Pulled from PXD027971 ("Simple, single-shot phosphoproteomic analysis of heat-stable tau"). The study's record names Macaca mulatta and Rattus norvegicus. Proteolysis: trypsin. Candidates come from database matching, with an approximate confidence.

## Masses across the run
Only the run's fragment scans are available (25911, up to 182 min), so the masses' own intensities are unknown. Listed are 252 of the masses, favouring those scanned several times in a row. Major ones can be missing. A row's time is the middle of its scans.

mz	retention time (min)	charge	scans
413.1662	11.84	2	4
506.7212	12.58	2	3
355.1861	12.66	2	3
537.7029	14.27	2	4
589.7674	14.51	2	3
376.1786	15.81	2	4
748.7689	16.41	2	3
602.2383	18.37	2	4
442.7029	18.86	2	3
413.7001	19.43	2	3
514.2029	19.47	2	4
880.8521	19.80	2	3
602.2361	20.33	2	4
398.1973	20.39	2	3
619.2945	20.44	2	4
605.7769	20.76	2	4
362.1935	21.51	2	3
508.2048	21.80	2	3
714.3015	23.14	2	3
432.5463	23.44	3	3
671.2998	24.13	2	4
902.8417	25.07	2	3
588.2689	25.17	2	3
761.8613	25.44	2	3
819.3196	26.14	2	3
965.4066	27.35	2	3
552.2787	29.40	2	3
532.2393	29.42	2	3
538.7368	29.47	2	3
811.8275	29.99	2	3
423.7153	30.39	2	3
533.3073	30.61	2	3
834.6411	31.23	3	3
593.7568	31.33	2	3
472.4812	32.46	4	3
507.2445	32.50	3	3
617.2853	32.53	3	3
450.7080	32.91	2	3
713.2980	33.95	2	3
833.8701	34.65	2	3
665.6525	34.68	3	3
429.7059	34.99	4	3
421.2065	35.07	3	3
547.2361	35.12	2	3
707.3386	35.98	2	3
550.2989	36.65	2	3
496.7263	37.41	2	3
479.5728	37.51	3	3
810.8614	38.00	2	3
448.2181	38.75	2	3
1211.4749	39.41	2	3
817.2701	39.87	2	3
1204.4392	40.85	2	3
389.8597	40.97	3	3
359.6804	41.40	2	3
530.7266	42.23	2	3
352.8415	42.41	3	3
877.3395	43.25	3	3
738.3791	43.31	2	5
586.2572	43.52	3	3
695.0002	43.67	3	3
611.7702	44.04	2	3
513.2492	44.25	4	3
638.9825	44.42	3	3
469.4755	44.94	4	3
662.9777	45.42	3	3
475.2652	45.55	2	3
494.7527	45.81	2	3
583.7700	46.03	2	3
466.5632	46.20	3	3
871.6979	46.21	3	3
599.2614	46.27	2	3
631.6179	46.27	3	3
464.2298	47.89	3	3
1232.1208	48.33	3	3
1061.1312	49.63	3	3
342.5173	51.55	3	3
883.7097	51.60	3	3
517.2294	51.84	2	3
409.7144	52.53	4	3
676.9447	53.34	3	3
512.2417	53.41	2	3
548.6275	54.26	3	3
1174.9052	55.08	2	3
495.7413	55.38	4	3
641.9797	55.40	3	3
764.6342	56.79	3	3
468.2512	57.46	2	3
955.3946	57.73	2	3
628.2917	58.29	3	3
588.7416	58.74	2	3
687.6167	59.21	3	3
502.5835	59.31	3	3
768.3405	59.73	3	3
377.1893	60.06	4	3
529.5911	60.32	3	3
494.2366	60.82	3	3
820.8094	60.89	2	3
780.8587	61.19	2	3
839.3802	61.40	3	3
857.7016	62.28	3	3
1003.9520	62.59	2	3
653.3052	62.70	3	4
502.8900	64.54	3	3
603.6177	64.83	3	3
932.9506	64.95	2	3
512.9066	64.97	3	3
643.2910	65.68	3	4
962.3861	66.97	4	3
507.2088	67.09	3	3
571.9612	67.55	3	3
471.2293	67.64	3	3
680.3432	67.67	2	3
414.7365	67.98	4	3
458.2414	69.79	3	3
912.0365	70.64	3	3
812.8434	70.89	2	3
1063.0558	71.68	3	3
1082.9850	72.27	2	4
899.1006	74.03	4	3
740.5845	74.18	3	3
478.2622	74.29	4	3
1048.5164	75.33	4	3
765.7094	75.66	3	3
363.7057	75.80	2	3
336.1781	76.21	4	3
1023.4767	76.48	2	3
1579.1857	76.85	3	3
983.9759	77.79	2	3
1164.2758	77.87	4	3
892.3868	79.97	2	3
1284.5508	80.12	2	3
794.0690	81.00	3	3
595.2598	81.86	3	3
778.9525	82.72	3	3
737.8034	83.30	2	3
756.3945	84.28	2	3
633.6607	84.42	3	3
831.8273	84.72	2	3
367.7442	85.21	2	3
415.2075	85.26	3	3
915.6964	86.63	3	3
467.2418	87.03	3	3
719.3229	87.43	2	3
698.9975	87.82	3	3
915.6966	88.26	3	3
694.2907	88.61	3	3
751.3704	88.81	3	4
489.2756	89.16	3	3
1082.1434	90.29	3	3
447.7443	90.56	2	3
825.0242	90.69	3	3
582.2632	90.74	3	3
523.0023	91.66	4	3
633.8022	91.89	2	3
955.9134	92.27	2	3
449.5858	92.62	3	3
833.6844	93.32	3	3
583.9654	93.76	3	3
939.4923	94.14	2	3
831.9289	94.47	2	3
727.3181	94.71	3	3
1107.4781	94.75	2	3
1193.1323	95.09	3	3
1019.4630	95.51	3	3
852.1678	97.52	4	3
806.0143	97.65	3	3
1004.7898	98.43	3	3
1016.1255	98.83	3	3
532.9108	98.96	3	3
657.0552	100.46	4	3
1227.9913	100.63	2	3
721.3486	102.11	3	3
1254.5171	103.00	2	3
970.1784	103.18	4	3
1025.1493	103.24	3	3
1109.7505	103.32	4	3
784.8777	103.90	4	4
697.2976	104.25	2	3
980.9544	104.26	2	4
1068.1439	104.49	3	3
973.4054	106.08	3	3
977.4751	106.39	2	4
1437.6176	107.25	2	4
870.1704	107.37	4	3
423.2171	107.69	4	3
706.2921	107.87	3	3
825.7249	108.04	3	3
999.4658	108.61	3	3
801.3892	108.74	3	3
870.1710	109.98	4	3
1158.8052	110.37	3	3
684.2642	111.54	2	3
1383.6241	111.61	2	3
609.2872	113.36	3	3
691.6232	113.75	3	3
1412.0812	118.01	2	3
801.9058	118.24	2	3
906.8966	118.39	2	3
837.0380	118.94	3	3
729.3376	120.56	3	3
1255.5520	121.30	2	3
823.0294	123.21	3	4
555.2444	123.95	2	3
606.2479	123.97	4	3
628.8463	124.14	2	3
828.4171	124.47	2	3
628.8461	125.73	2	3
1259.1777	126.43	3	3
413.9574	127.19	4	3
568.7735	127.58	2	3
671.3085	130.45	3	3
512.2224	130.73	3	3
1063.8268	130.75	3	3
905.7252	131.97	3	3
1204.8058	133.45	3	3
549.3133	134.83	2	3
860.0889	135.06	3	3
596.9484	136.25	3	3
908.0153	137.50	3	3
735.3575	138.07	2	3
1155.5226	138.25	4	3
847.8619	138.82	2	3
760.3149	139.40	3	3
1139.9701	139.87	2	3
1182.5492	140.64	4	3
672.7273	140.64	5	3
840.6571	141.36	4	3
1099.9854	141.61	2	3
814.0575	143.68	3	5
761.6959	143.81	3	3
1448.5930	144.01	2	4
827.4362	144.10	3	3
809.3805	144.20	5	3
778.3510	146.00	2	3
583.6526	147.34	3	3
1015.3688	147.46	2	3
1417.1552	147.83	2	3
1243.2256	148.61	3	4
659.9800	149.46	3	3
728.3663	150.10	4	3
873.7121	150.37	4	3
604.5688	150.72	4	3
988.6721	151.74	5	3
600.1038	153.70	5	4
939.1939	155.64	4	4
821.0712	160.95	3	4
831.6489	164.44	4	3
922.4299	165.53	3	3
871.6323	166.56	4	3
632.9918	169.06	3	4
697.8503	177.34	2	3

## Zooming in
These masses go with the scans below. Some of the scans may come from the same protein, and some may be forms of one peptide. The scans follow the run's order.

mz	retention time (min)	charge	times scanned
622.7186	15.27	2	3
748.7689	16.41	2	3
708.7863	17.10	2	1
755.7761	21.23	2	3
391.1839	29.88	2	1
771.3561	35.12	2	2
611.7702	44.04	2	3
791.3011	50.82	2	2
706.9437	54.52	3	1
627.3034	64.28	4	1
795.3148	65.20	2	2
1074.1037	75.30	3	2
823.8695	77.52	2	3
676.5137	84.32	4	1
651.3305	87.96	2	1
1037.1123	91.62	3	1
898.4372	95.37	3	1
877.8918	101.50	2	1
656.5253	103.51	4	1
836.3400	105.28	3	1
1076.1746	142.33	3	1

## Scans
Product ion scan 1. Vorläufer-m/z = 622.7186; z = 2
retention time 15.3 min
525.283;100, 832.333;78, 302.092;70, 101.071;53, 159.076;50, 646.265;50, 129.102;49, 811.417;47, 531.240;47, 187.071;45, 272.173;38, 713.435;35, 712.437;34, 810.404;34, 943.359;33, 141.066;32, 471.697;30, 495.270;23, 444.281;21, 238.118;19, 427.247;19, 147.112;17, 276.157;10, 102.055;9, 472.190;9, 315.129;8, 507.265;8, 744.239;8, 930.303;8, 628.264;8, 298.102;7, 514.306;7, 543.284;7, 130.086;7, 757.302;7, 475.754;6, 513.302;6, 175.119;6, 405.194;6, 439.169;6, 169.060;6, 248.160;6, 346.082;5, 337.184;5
Best hit: GEQGEDGS[+79.9663]EEK, 99%
Protein: Secretogranin-1 (CHGB, A0A5F8A667)
Peak assignments:
832.333  y8-H3PO4
101.071  Imm-Q
159.076  a2
646.265  y6-H3PO4
129.102  y1-H2O
531.240  y5-H3PO4
187.071  b2
147.112  y1
276.157  y2
102.055  Imm-E
315.129  b3
744.239  y6
930.303  y8
298.102  b3-NH3
130.086  y1-NH3
405.194  y3
169.060  b2-H2O

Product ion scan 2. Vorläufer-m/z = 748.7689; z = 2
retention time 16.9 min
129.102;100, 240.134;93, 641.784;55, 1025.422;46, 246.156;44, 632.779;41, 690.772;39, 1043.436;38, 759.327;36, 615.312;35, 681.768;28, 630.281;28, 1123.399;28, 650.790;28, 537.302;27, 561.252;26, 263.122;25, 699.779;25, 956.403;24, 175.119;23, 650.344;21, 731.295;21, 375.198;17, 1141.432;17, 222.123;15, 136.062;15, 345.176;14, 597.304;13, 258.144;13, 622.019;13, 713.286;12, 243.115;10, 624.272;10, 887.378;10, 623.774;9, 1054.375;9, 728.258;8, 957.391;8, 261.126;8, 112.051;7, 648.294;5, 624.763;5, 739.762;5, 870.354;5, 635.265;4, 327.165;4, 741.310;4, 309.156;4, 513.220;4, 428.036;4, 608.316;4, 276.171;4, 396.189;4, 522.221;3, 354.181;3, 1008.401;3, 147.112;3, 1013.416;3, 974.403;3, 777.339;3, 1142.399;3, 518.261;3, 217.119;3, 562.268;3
Best hit: EKSS[+79.9663]QES[+79.9663]GEEAR, 85%; else EKS[+79.9663]SQES[+79.9663]GEEAR, 10%
These differ only in where the modification sits.
Protein: Secretogranin-1 (CHGB, A0A5F8A667)
Peak assignments, taking the likeliest candidate:
240.134  b2-H2O
246.156  y2
759.327  y7-H3PO4
630.281  y6-H3PO4
699.779  precursor-H3PO4²⁺
175.119  y1
375.198  y3
345.176  b3
258.144  b2
887.378  y8-H3PO4
1054.375  y9-H3PO4
728.258  y6
739.762  precursor-H2O²⁺
327.165  b3-H2O

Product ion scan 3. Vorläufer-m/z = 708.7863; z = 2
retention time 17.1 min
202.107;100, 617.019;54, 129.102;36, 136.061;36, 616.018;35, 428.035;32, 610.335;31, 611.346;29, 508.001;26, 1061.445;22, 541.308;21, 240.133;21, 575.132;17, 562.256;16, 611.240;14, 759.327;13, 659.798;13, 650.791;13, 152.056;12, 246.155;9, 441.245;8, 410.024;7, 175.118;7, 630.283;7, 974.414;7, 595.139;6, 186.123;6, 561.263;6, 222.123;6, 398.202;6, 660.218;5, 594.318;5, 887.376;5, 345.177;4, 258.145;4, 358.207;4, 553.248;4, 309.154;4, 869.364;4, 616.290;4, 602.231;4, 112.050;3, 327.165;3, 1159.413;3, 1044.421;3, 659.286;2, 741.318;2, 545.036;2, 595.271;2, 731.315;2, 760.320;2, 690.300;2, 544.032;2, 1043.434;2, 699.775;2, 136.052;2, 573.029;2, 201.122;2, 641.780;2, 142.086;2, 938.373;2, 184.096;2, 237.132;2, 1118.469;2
Against scan 2, the neutral mass is about 79.97 Da lighter. Shared peaks include that scan's b2, b3, y1 and y2.
Best hit: EKSSQES[+79.9663]GEEAR, 95%
Protein: Secretogranin-1 (CHGB, A0A5F8A667)
Peak assignments:
1061.445  y10-H3PO4
240.133  b2-H2O
759.327  y7-H3PO4
659.798  precursor-H3PO4²⁺
246.155  y2
175.118  y1
630.283  y6-H3PO4
974.414  y9-H3PO4
561.263  y5
887.376  y8-H3PO4
345.177  b3
258.145  b2
327.165  b3-H2O
1159.413  y10
595.271  y11-H3PO4²⁺
699.775  precursor-H2O²⁺

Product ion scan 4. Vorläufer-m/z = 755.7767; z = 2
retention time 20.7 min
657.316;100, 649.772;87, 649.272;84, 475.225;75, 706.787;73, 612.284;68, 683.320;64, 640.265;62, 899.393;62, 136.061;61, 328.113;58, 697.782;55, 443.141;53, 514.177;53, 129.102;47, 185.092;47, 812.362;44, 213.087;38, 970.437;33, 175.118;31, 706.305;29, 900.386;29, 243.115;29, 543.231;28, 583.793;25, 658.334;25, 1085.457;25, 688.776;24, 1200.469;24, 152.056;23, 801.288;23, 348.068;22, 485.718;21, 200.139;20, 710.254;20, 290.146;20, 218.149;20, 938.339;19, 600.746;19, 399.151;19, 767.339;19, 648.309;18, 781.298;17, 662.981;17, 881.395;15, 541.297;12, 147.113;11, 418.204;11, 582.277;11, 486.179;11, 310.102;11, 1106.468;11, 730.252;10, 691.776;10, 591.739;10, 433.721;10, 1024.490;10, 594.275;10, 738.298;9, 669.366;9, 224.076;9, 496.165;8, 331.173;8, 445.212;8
Best hit: DPDDASEAHGSSS[+79.9663]R, 40%; else DPDDASEAHGSS[+79.9663]SR, 30%; else DPDDASEAHGS[+79.9663]SSR, 30%
These differ only in where the modification sits.
Protein: Secretogranin-1 (CHGB, A0A5F8A667)
Peak assignments, taking the likeliest candidate:
649.772  y13-H3PO4²⁺ 13C
649.272  y13-H3PO4²⁺
475.225  y5-H3PO4
706.787  precursor-H3PO4²⁺
612.284  y6-H3PO4
683.320  y7-H3PO4
899.393  y9-H3PO4
328.113  b3
443.141  b4
514.177  b5
185.092  a2
812.362  y8-H3PO4
213.087  b2
970.437  y10-H3PO4
175.118  y1
543.231  y11-H3PO4²⁺
1085.457  y11-H3PO4
801.288  b8
485.718  y10-H3PO4²⁺
710.254  y6
938.339  b9
600.746  y12-H3PO4²⁺
399.151  PDDA internal
781.298  y7
418.204  y4-H3PO4
486.179  a5
310.102  b3-H2O
730.252  b7
496.165  b5-H2O
331.173  y3-H3PO4

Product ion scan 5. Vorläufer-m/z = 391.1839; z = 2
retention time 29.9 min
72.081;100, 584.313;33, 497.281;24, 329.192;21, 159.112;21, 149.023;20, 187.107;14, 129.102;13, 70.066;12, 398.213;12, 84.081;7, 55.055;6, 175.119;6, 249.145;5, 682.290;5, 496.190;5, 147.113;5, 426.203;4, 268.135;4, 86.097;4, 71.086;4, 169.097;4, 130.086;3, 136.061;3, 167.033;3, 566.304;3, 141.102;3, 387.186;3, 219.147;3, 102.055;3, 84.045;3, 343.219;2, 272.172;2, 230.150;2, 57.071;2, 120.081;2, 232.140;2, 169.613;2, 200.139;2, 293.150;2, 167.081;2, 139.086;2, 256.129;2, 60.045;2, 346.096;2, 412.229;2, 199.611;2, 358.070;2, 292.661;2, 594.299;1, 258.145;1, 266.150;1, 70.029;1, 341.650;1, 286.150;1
Best hit: VSVS[+79.9663]PGR, 99%
Protein: Serine/arginine repetitive matrix protein 1 (SRRM1, F7FWH8)
Peak assignments:
72.081  Imm-V
584.313  y6-H3PO4
497.281  y5-H3PO4
329.192  y3
159.112  a2
187.107  b2
70.066  Imm-P
398.213  y4-H3PO4
175.119  y1
249.145  y5-H3PO4²⁺
682.290  y6
496.190  y4
169.097  b2-H2O
232.140  y2
60.045  Imm-S
199.611  y4-H3PO4²⁺
292.661  y6-H3PO4²⁺
341.650  y6²⁺

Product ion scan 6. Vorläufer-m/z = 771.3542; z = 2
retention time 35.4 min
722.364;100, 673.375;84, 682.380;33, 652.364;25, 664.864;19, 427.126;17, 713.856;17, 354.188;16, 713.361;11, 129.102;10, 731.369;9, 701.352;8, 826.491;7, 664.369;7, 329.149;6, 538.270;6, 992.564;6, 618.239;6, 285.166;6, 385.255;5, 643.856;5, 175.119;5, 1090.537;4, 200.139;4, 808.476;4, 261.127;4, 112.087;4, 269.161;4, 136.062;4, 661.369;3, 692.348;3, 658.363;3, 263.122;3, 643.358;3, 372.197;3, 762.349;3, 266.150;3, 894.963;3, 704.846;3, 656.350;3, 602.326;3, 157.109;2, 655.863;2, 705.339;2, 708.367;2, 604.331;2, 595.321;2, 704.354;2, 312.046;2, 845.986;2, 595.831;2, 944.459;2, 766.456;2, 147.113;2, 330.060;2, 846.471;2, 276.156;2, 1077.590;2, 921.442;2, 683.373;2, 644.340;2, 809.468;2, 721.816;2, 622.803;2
Best hit: RQS[+79.9663]PS[+79.9663]PSTRPIR, 80%; else RQS[+79.9663]PSPS[+79.9663]TRPIR, 5%
These differ only in where the modification sits.
Protein: Serine/arginine repetitive matrix protein 1 (SRRM1, F7FWH8)
Peak assignments, taking the likeliest candidate:
722.364  precursor-H3PO4²⁺
354.188  b3-H3PO4
826.491  y7
992.564  y9-H3PO4
618.239  b5-H3PO4
285.166  b2
385.255  y3
175.119  y1
1090.537  y9
808.476  y7-H2O
112.087  Imm-R-NH3
762.349  precursor-H2O²⁺
157.109  y1-H2O
809.468  y7-NH3

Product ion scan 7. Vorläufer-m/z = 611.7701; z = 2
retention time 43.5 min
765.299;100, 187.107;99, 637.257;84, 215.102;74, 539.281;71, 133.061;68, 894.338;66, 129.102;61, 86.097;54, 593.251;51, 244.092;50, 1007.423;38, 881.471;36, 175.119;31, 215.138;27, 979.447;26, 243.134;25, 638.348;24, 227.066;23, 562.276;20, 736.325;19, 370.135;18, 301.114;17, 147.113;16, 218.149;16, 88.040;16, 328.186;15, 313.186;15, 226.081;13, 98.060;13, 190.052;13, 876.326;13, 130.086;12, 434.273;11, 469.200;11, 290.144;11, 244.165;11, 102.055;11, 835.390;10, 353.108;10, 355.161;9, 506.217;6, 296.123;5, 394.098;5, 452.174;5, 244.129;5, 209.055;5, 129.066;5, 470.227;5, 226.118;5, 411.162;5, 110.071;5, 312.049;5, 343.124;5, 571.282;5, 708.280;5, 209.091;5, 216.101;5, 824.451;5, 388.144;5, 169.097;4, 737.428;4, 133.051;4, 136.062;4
Best hit: DQGSVVPES[+79.9663]PK, 99%
Protein: Microtubule associated protein 6 (MAP6, A0A5F8AFI8)
Peak assignments:
637.257  y5
539.281  y5-H3PO4
129.102  y1-H2O
244.092  b2
881.471  y9-H3PO4
979.447  y9
638.348  y6-H3PO4
227.066  b2-NH3
736.325  y6
370.135  b4-H2O
301.114  b3
147.113  y1
88.040  a1
313.186  y3-H3PO4
226.081  b2-H2O
130.086  y1-NH3
469.200  b5-H2O
244.165  y2
102.055  Imm-E
835.390  y7
394.098  PES[+79.9663] internal
244.129  GSV internal
226.118  GSV-H2O internal
411.162  y3
824.451  y8-H3PO4
388.144  b4

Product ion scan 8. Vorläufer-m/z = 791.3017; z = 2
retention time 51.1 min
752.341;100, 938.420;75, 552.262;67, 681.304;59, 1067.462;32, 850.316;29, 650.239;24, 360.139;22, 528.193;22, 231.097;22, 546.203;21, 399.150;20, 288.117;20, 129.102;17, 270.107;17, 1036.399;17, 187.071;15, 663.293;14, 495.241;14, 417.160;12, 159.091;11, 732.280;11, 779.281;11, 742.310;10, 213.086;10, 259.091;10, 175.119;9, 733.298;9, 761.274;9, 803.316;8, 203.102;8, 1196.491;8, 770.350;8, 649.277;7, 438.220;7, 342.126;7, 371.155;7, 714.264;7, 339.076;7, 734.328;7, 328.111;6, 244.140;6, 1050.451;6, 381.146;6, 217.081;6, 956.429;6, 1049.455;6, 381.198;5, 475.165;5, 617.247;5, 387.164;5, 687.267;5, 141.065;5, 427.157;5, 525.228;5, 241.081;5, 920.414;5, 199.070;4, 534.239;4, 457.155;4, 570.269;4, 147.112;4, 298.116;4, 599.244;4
Best hit: ADTEEWAEGGGHS[+79.9663]R, 99%
Protein: Secretogranin-1 (CHGB, A0A5F8A667)
Peak assignments:
752.341  y8-H3PO4
938.420  y9-H3PO4
552.262  y6-H3PO4
681.304  y7-H3PO4
1067.462  y10-H3PO4
850.316  y8
650.239  y6
360.139  TEE internal
528.193  b5-H2O
231.097  TE internal
546.203  b5
399.150  b4-H2O
288.117  b3
270.107  b3-H2O
1036.399  y9
187.071  b2
495.241  y5-H3PO4
417.160  b4
159.091  Imm-W
732.280  b6
779.281  y7
742.310  precursor-H3PO4²⁺
213.086  TE-H2O internal
259.091  EE internal
175.119  y1
761.274  y7-H2O
803.316  b7
203.102  TE-CO internal
649.277  y12-H3PO4²⁺
438.220  y4-H3PO4
342.126  TEE-H2O internal
714.264  b6-H2O
244.140  y2-H3PO4
217.081  DT internal
381.198  y3-H3PO4
475.165  DTEE internal
387.164  EWA internal
241.081  EE-H2O internal
199.070  DT-H2O internal
534.239  y10-H3PO4²⁺

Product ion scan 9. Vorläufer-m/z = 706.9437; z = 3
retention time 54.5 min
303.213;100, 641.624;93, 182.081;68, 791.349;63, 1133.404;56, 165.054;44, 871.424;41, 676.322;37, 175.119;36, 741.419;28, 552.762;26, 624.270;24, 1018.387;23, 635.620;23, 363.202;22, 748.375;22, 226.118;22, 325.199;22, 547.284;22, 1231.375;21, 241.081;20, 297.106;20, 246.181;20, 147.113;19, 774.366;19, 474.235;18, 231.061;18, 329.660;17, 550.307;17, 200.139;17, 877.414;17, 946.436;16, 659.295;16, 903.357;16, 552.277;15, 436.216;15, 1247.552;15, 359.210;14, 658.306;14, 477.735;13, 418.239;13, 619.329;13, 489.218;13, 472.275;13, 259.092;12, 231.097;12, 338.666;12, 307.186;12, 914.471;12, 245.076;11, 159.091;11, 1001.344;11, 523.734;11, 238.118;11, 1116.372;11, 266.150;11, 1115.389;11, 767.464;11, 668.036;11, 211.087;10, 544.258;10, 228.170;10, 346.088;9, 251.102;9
Best hit: APRPQS[+79.9663]EES[+79.9663]WDEEDKR, 99%
Protein: Secretogranin-1 (CHGB, A0A5F8A667)
Peak assignments:
303.213  y2
791.349  y6
676.322  y5
175.119  y1
748.375  b7-H3PO4
325.199  b3
547.284  y4
329.660  y5-H2O²⁺
550.307  b5
877.414  b8-H3PO4
659.295  y5-NH3
658.306  y5-H2O
418.239  y3
619.329  b6-H3PO4
489.218  y7²⁺
338.666  y5²⁺
307.186  b3-H2O
159.091  Imm-W
523.734  y8-H3PO4²⁺

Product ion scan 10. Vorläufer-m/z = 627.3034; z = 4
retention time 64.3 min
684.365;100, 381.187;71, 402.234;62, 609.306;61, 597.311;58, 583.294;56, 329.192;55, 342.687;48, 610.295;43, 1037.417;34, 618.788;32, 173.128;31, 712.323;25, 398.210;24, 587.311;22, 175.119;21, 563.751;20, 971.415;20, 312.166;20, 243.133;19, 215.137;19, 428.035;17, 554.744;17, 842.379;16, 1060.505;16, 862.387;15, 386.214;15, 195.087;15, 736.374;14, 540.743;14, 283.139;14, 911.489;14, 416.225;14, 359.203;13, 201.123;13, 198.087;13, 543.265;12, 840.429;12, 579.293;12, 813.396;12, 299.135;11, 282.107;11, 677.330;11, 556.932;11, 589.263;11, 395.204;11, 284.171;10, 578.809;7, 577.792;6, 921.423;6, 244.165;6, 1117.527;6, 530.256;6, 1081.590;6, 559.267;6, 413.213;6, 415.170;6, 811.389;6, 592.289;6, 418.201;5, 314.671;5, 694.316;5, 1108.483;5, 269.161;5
Best hit: GSAGQAGRPGS[+79.9663]PGHQGLAGVPGQPGTK, 85%; else GS[+79.9663]AGQAGRPGSPGHQGLAGVPGQPGTK, 5%
These differ only in where the modification sits.
Protein: Collagen type IX alpha 2 chain (COL9A2, A0A5F7ZQX3)
Peak assignments, taking the likeliest candidate:
684.365  y7
402.234  y4
342.687  y7²⁺
587.311  y6
862.387  b19²⁺
283.139  PGQ internal
911.489  y10
198.087  b3-H2O
813.396  b19-H3PO4²⁺
1117.527  y23²⁺
1081.590  y12
Further peaks fit a co-eluting peptide: HGGYKPSDEHK [z=2] - b2 195.087, y2 284.171, y3 413.213, b4 415.170, b5 543.265, y6 712.323, b8 842.379, b9 971.415, y9 1060.505

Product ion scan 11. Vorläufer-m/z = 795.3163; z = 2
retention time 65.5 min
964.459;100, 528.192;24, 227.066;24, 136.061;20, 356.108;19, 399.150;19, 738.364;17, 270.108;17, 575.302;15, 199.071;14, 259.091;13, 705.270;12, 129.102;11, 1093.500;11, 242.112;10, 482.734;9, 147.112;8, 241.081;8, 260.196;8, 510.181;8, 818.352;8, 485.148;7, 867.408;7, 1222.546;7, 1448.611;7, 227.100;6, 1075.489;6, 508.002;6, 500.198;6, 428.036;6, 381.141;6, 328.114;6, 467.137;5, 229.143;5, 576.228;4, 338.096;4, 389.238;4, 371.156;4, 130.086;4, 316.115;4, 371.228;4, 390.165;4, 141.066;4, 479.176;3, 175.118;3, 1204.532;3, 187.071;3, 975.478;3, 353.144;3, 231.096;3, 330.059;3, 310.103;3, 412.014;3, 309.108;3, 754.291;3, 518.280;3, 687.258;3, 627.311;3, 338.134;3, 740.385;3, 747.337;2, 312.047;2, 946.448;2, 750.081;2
Best hit: AS[+79.9663]EEEPEYGEEIK, 99%
Protein: Secretogranin-1 (CHGB, A0A5F8A667)
Peak assignments:
964.459  y8
528.192  b5-H3PO4
399.150  b4-H3PO4
738.364  y6
270.108  b3-H3PO4
575.302  y5
259.091  EE internal
705.270  PEYGEE internal
129.102  y1-H2O
1093.500  y9
482.734  y8²⁺
147.112  y1
241.081  EE-H2O internal
260.196  y2
867.408  y7
1222.546  y10
227.100  EP internal
1075.489  y9-H2O
576.228  PEYGE internal
389.238  y3
130.086  y1-NH3
316.115  GEE internal
371.228  y3-H2O
390.165  PEY internal
141.066  b2-H3PO4
479.176  EYGE internal
1204.532  y10-H2O
187.071  GE internal
231.096  EE-CO internal
754.291  b7-H3PO4
518.280  y4
946.448  y8-H2O

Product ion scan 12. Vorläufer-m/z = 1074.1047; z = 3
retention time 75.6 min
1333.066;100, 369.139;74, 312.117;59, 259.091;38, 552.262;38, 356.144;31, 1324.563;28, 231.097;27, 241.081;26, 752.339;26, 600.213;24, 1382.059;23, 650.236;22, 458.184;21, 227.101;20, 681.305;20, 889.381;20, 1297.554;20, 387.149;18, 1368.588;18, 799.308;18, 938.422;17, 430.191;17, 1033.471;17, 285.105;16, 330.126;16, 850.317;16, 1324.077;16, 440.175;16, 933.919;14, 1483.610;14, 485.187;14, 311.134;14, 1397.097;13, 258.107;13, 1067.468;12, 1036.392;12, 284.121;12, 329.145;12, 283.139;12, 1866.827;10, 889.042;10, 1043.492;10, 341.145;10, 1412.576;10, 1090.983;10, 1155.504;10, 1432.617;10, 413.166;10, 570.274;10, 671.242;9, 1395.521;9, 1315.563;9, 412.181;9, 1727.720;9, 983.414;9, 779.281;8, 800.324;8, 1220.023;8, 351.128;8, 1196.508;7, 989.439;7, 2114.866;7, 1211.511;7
Compared with scan 8, the neutral mass is about 1638.70 Da heavier. The peaks in common include scan 8's y6, y7, y8 and y9.
Best hit: EEAGAPEEEDAQGPTKADTEEWAEGGGHS[+79.9663]R, 99%
Protein: Secretogranin-1 (CHGB, A0A5F8A667)
Peak assignments:
1333.066  y25-H3PO4²⁺
369.139  b4-H2O
312.117  b3-H2O
259.091  b2
552.262  y6-H3PO4
356.144  PEE internal
231.097  a2
241.081  b2-H2O
752.339  y8-H3PO4
600.213  PEEED internal
1382.059  y25²⁺
650.236  y6
458.184  b5
227.101  PE internal
681.305  y7-H3PO4
1297.554  y12-H3PO4
387.149  b4
1368.588  y26-H3PO4²⁺
938.422  y9-H3PO4
430.191  a5
1033.471  y20-H3PO4²⁺
330.126  b3
850.317  y8
440.175  b5-H2O
933.919  y18-H3PO4²⁺
1483.610  y14-H3PO4
485.187  PEEE internal
1397.097  y27-H3PO4²⁺
258.107  EAG internal
1067.468  y10-H3PO4
1036.392  y9
329.145  EAGA internal
283.139  QGP internal
1866.827  y18-H3PO4
1412.576  y13-H3PO4
1090.983  y21-H3PO4²⁺
1155.504  y22-H3PO4²⁺
1432.617  y28-H3PO4²⁺
1395.521  y12
779.281  y7
1220.023  y23-H3PO4²⁺
1196.508  y11-H3PO4

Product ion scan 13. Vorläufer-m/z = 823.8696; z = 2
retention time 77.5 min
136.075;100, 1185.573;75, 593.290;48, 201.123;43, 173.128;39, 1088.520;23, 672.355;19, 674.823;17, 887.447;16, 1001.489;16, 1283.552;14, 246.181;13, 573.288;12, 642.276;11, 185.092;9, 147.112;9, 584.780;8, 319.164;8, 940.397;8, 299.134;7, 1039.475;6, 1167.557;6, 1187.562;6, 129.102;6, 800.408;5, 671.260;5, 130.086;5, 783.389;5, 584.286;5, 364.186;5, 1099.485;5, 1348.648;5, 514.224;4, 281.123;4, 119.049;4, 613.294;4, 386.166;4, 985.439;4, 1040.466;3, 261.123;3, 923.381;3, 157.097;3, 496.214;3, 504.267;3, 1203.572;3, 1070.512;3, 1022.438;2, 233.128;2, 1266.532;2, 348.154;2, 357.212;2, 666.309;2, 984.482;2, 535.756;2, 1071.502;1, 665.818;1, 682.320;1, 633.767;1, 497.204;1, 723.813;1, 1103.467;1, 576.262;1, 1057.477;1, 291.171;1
Best hit: SLYPSNSQVS[+79.9663]EEVK, 99%
Protein: Secretogranin-1 (CHGB, A0A5F8A667)
Peak assignments:
136.075  Imm-Y
1185.573  y11-H3PO4
593.290  y11-H3PO4²⁺
201.123  b2
173.128  a2
1088.520  y10-H3PO4
672.355  y6-H3PO4
674.823  y12-H3PO4²⁺
887.447  y8-H3PO4
1001.489  y9-H3PO4
1283.552  y11
246.181  y2
573.288  y5-H3PO4
642.276  y11²⁺
185.092  PS internal
147.112  y1
299.134  PSN internal
129.102  y1-H2O
800.408  y7-H3PO4
671.260  y5
130.086  y1-NH3
364.186  b3
1348.648  y12-H3PO4
514.224  PSNSQ internal
281.123  PSN-H2O internal
613.294  PSNSQV internal
386.166  PSNS internal
985.439  y8
261.123  YP internal
157.097  PS-CO internal
504.267  y4
233.128  YP-CO internal
1266.532  y11-NH3
348.154  YPS internal
357.212  y3-H2O
633.767  y11-NH3²⁺
723.813  y12²⁺

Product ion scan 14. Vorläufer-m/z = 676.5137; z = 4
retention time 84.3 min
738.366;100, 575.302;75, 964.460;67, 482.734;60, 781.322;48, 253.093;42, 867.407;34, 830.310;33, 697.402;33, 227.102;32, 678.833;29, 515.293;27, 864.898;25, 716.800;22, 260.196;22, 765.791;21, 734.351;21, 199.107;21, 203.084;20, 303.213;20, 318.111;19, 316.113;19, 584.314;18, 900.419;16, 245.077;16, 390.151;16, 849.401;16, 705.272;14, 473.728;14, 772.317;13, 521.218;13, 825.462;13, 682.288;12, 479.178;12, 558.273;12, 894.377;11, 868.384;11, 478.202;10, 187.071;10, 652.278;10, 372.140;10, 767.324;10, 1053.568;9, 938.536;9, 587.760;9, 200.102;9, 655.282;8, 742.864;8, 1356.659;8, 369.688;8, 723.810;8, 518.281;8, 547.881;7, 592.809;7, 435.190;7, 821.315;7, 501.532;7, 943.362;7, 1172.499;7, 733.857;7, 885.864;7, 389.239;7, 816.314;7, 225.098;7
Best hit: DHHS[+79.9663]THYRAS[+79.9663]EEEPEYGEEIK, 35%; else DHHSTHY[+79.9663]RAS[+79.9663]EEEPEYGEEIK, 15%; else DHHST[+79.9663]HYRAS[+79.9663]EEEPEYGEEIK, 15%; else DHHS[+79.9663]THY[+79.9663]RASEEEPEYGEEIK, 15%
These differ only in where the modification sits.
Protein: Secretogranin-1 (CHGB, A0A5F8A667), if the peptide is right
Peak assignments, taking the likeliest candidate:
738.366  y6
575.302  y5
964.460  y8
482.734  y8²⁺
253.093  b2
867.407  y7
227.102  EP internal
260.196  y2
199.107  EP-CO internal
316.113  GEE internal
390.151  b3
849.401  y7-H2O
705.272  PEYGEE internal
473.728  y8-H2O²⁺
479.178  EYGE internal
558.273  y5-NH3
187.071  GE internal
369.688  y6²⁺
518.281  y4
389.239  y3
225.098  a2

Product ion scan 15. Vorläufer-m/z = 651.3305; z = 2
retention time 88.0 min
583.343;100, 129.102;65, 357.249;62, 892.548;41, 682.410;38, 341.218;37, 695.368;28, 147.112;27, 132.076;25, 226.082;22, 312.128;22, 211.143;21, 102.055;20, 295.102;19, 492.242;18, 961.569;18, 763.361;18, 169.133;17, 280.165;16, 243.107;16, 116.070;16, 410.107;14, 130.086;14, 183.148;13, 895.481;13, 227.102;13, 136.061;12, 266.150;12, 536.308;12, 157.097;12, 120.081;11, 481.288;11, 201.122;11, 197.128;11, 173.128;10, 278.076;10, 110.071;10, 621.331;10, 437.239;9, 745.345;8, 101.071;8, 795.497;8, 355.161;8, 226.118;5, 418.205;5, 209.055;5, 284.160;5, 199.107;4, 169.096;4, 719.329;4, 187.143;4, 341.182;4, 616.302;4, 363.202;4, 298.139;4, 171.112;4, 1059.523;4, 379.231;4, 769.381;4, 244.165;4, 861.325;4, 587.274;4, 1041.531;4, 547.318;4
Best hit: NQS[+79.9663]PIVPEPLK, 99%
Protein: Microtubule associated protein 6 (MAP6, A0A5F8AFI8)
Peak assignments:
583.343  y5
129.102  y1-H2O
357.249  y3
892.548  y8
682.410  y6
147.112  y1
226.082  b2-NH3
312.128  b3-H3PO4
211.143  PI internal
102.055  Imm-E
961.569  y9-H3PO4
169.133  VP-CO internal
243.107  b2
410.107  b3
130.086  y1-NH3
183.148  PI-CO internal
227.102  PE internal
536.308  PIVPE internal
481.288  y9-H3PO4²⁺
197.128  VP internal
621.331  b6-H3PO4
437.239  PEPL internal
101.071  Imm-Q
795.497  y7
199.107  PE-CO internal
1041.531  y9-H2O

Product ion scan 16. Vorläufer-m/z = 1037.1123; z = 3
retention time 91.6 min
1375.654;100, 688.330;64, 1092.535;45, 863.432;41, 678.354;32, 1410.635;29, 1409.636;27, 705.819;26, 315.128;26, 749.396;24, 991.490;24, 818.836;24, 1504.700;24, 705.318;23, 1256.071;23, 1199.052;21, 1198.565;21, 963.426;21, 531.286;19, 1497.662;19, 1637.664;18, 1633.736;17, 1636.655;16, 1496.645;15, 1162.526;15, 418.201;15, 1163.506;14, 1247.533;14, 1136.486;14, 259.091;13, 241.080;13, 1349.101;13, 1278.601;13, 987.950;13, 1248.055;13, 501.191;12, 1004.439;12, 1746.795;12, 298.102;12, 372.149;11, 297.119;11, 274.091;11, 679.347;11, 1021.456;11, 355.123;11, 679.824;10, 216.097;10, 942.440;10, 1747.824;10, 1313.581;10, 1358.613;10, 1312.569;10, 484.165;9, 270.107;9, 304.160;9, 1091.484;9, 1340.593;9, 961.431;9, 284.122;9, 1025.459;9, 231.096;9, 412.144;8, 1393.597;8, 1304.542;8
Best hit: GEQGEDGS[+79.9663]EEKHLEEPGETQNAFLNER, 90%
Protein: Secretogranin-1 (CHGB, A0A5F8A667)
Peak assignments:
1375.654  y12
688.330  y12²⁺
1092.535  y9
863.432  y7
678.354  y5
315.128  b3
749.396  y6
991.490  y8
818.836  b15-H3PO4²⁺
1504.700  y13
1256.071  y22-H3PO4²⁺
531.286  y4
1637.664  b15-H3PO4 13C
1633.736  y14
1636.655  b15-H3PO4
418.201  y3
1247.533  y21²⁺
259.091  EE internal
241.080  EE-H2O internal
1349.101  y24-H3PO4²⁺
1278.601  y11
501.191  b5
1004.439  precursor-H3PO4³⁺
298.102  b3-NH3
372.149  b4
297.119  b3-H2O
355.123  b4-NH3
942.440  y16²⁺
484.165  b5-NH3
304.160  y2
284.122  EPG internal
231.096  ET internal

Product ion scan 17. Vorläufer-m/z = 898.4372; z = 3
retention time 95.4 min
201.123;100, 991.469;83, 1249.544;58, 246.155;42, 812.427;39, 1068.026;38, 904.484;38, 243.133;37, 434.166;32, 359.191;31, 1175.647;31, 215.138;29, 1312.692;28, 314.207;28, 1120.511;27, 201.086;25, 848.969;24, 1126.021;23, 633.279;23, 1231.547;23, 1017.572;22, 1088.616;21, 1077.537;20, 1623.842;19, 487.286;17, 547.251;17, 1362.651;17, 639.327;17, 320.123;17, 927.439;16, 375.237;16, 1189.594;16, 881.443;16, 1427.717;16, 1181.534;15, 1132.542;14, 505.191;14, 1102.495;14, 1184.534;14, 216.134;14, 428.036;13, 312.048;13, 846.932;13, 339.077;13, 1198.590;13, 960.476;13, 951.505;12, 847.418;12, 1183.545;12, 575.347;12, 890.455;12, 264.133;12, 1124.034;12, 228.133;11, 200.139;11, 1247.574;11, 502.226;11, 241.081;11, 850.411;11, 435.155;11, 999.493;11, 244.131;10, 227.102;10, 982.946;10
Best hit: TVLEGGTASSS[+79.9663]PVDHSALSNQSLTVR, 85%
Protein: Biorientation of chromosomes in cell division 1 like 1 (BOD1L1, A0A1D5QXB9)
Peak assignments:
201.123  b2
812.427  y15²⁺
904.484  y8
1175.647  y11
1312.692  y12
314.207  b3
1126.021  y22²⁺
1017.572  y9
1088.616  y10
1623.842  y15
375.237  y3
1427.717  y13
1181.534  y23-H2O²⁺
846.932  y16-H3PO4²⁺
575.347  y5
890.455  y17-H3PO4²⁺
982.946  y18²⁺
Further peaks fit a co-eluting peptide: DGFNIEEPYEDKPDK [z=2] - b3 320.123, y3 359.191, b4 434.166, y4 487.286, b5 547.251, y8 991.469, y9 1120.511

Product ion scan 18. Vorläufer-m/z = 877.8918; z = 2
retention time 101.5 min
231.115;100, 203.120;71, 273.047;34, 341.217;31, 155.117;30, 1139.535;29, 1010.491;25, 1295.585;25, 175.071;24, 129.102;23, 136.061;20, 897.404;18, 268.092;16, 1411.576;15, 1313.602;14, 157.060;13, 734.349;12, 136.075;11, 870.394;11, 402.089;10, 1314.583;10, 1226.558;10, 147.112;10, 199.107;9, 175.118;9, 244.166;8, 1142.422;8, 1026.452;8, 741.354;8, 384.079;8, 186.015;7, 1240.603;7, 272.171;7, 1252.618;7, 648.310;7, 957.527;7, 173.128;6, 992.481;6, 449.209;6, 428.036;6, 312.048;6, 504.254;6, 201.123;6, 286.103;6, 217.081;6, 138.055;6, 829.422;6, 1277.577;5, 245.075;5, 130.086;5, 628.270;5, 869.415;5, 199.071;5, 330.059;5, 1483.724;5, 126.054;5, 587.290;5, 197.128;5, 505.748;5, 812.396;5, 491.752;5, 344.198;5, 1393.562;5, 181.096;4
Best hit: VMIPTAPHTEYIESS[+79.9663], 95%
Protein: Microtubule associated protein 6 (MAP6, A0A5F8AFI8)
Peak assignments:
231.115  b2
203.120  a2
273.047  y2
175.071  y2-H3PO4
1411.576  y12
1313.602  y12-H3PO4
136.075  Imm-Y
402.089  y3
1142.422  y9
741.354  PHTEYI internal
384.079  y3-H2O
186.015  y1
1240.603  b11
504.254  PTAPH internal
628.270  PHTEY internal
344.198  b3
1393.562  y12-H2O

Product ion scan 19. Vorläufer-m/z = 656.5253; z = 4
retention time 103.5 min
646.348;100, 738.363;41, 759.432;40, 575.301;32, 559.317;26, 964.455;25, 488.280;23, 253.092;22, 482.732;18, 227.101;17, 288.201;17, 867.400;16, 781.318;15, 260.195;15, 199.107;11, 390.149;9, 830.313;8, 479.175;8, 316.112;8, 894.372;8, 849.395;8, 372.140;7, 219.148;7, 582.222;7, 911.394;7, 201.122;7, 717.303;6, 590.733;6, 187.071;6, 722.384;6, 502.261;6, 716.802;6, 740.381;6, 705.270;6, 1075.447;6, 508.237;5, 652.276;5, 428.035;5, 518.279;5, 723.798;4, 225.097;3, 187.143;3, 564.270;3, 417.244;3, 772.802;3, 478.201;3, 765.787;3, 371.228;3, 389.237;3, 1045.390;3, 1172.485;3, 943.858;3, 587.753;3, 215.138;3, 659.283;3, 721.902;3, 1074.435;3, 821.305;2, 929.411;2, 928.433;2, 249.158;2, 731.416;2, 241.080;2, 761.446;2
Best hit: DHHS[+79.9663]THYRASEEEPEYGEEIK, 50%; else DHHSTHYRAS[+79.9663]EEEPEYGEEIK, 30%; else DHHST[+79.9663]HYRASEEEPEYGEEIK, 20%
These differ only in where the modification sits.
Protein: Secretogranin-1 (CHGB, A0A5F8A667)
Peak assignments, taking the likeliest candidate:
738.363  y6
575.301  y5
964.455  y8
253.092  b2
482.732  y8²⁺
867.400  y7
781.318  b13-H3PO4²⁺
260.195  y2
390.149  b3
830.313  b13²⁺
479.175  EYGE internal
316.112  GEE internal
894.372  b15-H3PO4²⁺
849.395  y7-H2O
372.140  b8³⁺
717.303  b12-H3PO4²⁺ 13C
716.802  b12-H3PO4²⁺
705.270  PEYGEE internal
518.279  y4
225.097  a2
765.787  b12²⁺
371.228  y3-H2O
389.237  y3
587.753  b10-H3PO4²⁺
821.305  b13-H2O²⁺

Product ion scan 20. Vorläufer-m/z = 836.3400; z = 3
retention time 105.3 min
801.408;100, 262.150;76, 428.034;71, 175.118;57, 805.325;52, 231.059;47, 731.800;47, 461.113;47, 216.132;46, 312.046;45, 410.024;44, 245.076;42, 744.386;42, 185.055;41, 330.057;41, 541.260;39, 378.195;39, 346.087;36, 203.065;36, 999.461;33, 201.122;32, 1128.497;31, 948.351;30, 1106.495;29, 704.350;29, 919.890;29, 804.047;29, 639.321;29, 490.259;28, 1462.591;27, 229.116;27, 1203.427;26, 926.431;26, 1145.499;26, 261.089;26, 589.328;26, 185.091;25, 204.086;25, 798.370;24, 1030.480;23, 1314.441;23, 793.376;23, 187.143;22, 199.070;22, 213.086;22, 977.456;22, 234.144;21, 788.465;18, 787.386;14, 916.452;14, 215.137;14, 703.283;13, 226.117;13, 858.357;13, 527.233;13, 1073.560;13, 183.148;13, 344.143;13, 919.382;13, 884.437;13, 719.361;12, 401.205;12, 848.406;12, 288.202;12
Best hit: KHYLS[+79.9663]S[+79.9663]EDELDDNPDVLDSR, 30%; else KHY[+79.9663]LS[+79.9663]SEDELDDNPDVLDSR, 30%; else KHY[+79.9663]LSS[+79.9663]EDELDDNPDVLDSR, 30%
These differ only in where the modification sits.
Protein: Biorientation of chromosomes in cell division 1 like 1 (BOD1L1, A0A1D5QXB9)
Peak assignments, taking the likeliest candidate:
801.408  y7
262.150  y2
175.118  y1
704.350  y6
490.259  y4
1145.499  y10
589.328  y5
1030.480  y9
344.143  LDD internal
401.205  y7²⁺

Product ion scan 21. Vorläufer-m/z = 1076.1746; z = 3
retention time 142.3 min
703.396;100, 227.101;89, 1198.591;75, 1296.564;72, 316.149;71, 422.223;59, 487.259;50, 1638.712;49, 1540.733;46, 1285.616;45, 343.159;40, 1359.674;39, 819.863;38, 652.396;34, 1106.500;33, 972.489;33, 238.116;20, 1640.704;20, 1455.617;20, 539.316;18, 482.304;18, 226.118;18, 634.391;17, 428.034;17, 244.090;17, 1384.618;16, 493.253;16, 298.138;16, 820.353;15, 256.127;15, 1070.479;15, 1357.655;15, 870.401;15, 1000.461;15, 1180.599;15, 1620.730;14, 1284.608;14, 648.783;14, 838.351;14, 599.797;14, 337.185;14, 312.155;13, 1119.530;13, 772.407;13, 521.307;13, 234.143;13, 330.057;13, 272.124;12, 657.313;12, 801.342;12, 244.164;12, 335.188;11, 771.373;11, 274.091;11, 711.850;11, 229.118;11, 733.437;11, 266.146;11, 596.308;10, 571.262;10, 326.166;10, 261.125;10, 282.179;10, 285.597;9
Best hit: ATGPVLISTADFEGPMPSASPEAES[+79.9663]PLASTSK picked at isotope +1, 90%
Protein: Biorientation of chromosomes in cell division 1 like 1 (BOD1L1, A0A1D5QXB9)
Peak assignments:
703.396  y7
227.101  PE internal
1198.591  y12-H3PO4
1296.564  y12
422.223  y4
1638.712  y16
1540.733  y16-H3PO4
1285.616  y13-H3PO4
343.159  PSAS internal
1359.674  b14
819.863  y16²⁺
652.396  b7
972.489  y10-H3PO4
238.116  TGP-H2O internal
539.316  b6
634.391  b7-H2O
493.253  y5
298.138  PEA internal
256.127  TGP internal
1070.479  y10
870.401  y8
1620.730  y16-H2O
648.783  y12²⁺
599.797  y12-H3PO4²⁺
772.407  y8-H3PO4
521.307  b6-H2O
234.143  y2
335.188  y3
282.179  PLA internal

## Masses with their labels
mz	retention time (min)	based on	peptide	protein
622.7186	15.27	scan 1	GEQGEDGS[+79.9663]EEK	CHGB
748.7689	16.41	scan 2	EKSS[+79.9663]QES[+79.9663]GEEAR (site uncertain)	CHGB
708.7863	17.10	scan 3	EKSSQES[+79.9663]GEEAR	CHGB
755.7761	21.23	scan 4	DPDDASEAHGSSS[+79.9663]R (site uncertain)	CHGB
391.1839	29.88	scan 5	VSVS[+79.9663]PGR	SRRM1
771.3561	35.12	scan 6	RQS[+79.9663]PS[+79.9663]PSTRPIR (site uncertain)	SRRM1
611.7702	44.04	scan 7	DQGSVVPES[+79.9663]PK	MAP6
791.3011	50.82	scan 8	ADTEEWAEGGGHS[+79.9663]R	CHGB
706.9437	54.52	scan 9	APRPQS[+79.9663]EES[+79.9663]WDEEDKR	CHGB
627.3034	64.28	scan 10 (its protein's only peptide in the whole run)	GSAGQAGRPGS[+79.9663]PGHQGLAGVPGQPGTK (site uncertain)	COL9A2 (rests on one peptide)
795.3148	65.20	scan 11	AS[+79.9663]EEEPEYGEEIK	CHGB
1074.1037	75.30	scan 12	EEAGAPEEEDAQGPTKADTEEWAEGGGHS[+79.9663]R	CHGB
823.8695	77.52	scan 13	SLYPSNSQVS[+79.9663]EEVK	CHGB
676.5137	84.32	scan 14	DHHS[+79.9663]THYRAS[+79.9663]EEEPEYGEEIK (only a guess)	CHGB, if the peptide is right
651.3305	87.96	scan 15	NQS[+79.9663]PIVPEPLK	MAP6
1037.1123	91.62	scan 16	GEQGEDGS[+79.9663]EEKHLEEPGETQNAFLNER	CHGB
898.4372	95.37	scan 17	TVLEGGTASSS[+79.9663]PVDHSALSNQSLTVR	BOD1L1
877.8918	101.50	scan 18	VMIPTAPHTEYIESS[+79.9663]	MAP6
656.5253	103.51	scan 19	DHHS[+79.9663]THYRASEEEPEYGEEIK (site uncertain)	CHGB
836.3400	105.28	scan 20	KHYLS[+79.9663]S[+79.9663]EDELDDNPDVLDSR (site uncertain)	BOD1L1
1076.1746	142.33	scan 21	ATGPVLISTADFEGPMPSASPEAES[+79.9663]PLASTSK picked at isotope +1	BOD1L1

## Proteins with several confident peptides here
- Scans 1, 2, 3, 4, 8, 9, 11, 12, 13, 16 and 19: 10 peptides of Secretogranin-1 (CHGB, A0A5F8A667). These scans cover residues 141-184, 193-206, 229-255, 286-297, 379-399 and 425-440 of its 730 residues. Scan 14 may belong here too.
- Scans 5 and 6: 2 peptides of Serine/arginine repetitive matrix protein 1 (SRRM1, F7FWH8). These scans cover residues 430-436 and 713-724 of its 906 residues.
- Scans 7, 15 and 18: 3 peptides of Microtubule associated protein 6 (MAP6, A0A5F8AFI8). These scans cover residues 551-561, 716-726 and 777-791 of its 792 residues.
- Scans 17, 20 and 21: 3 peptides of Biorientation of chromosomes in cell division 1 like 1 (BOD1L1, A0A1D5QXB9). These scans cover residues 1306-1331, 2176-2207 and 2772-2791 of its 3048 residues.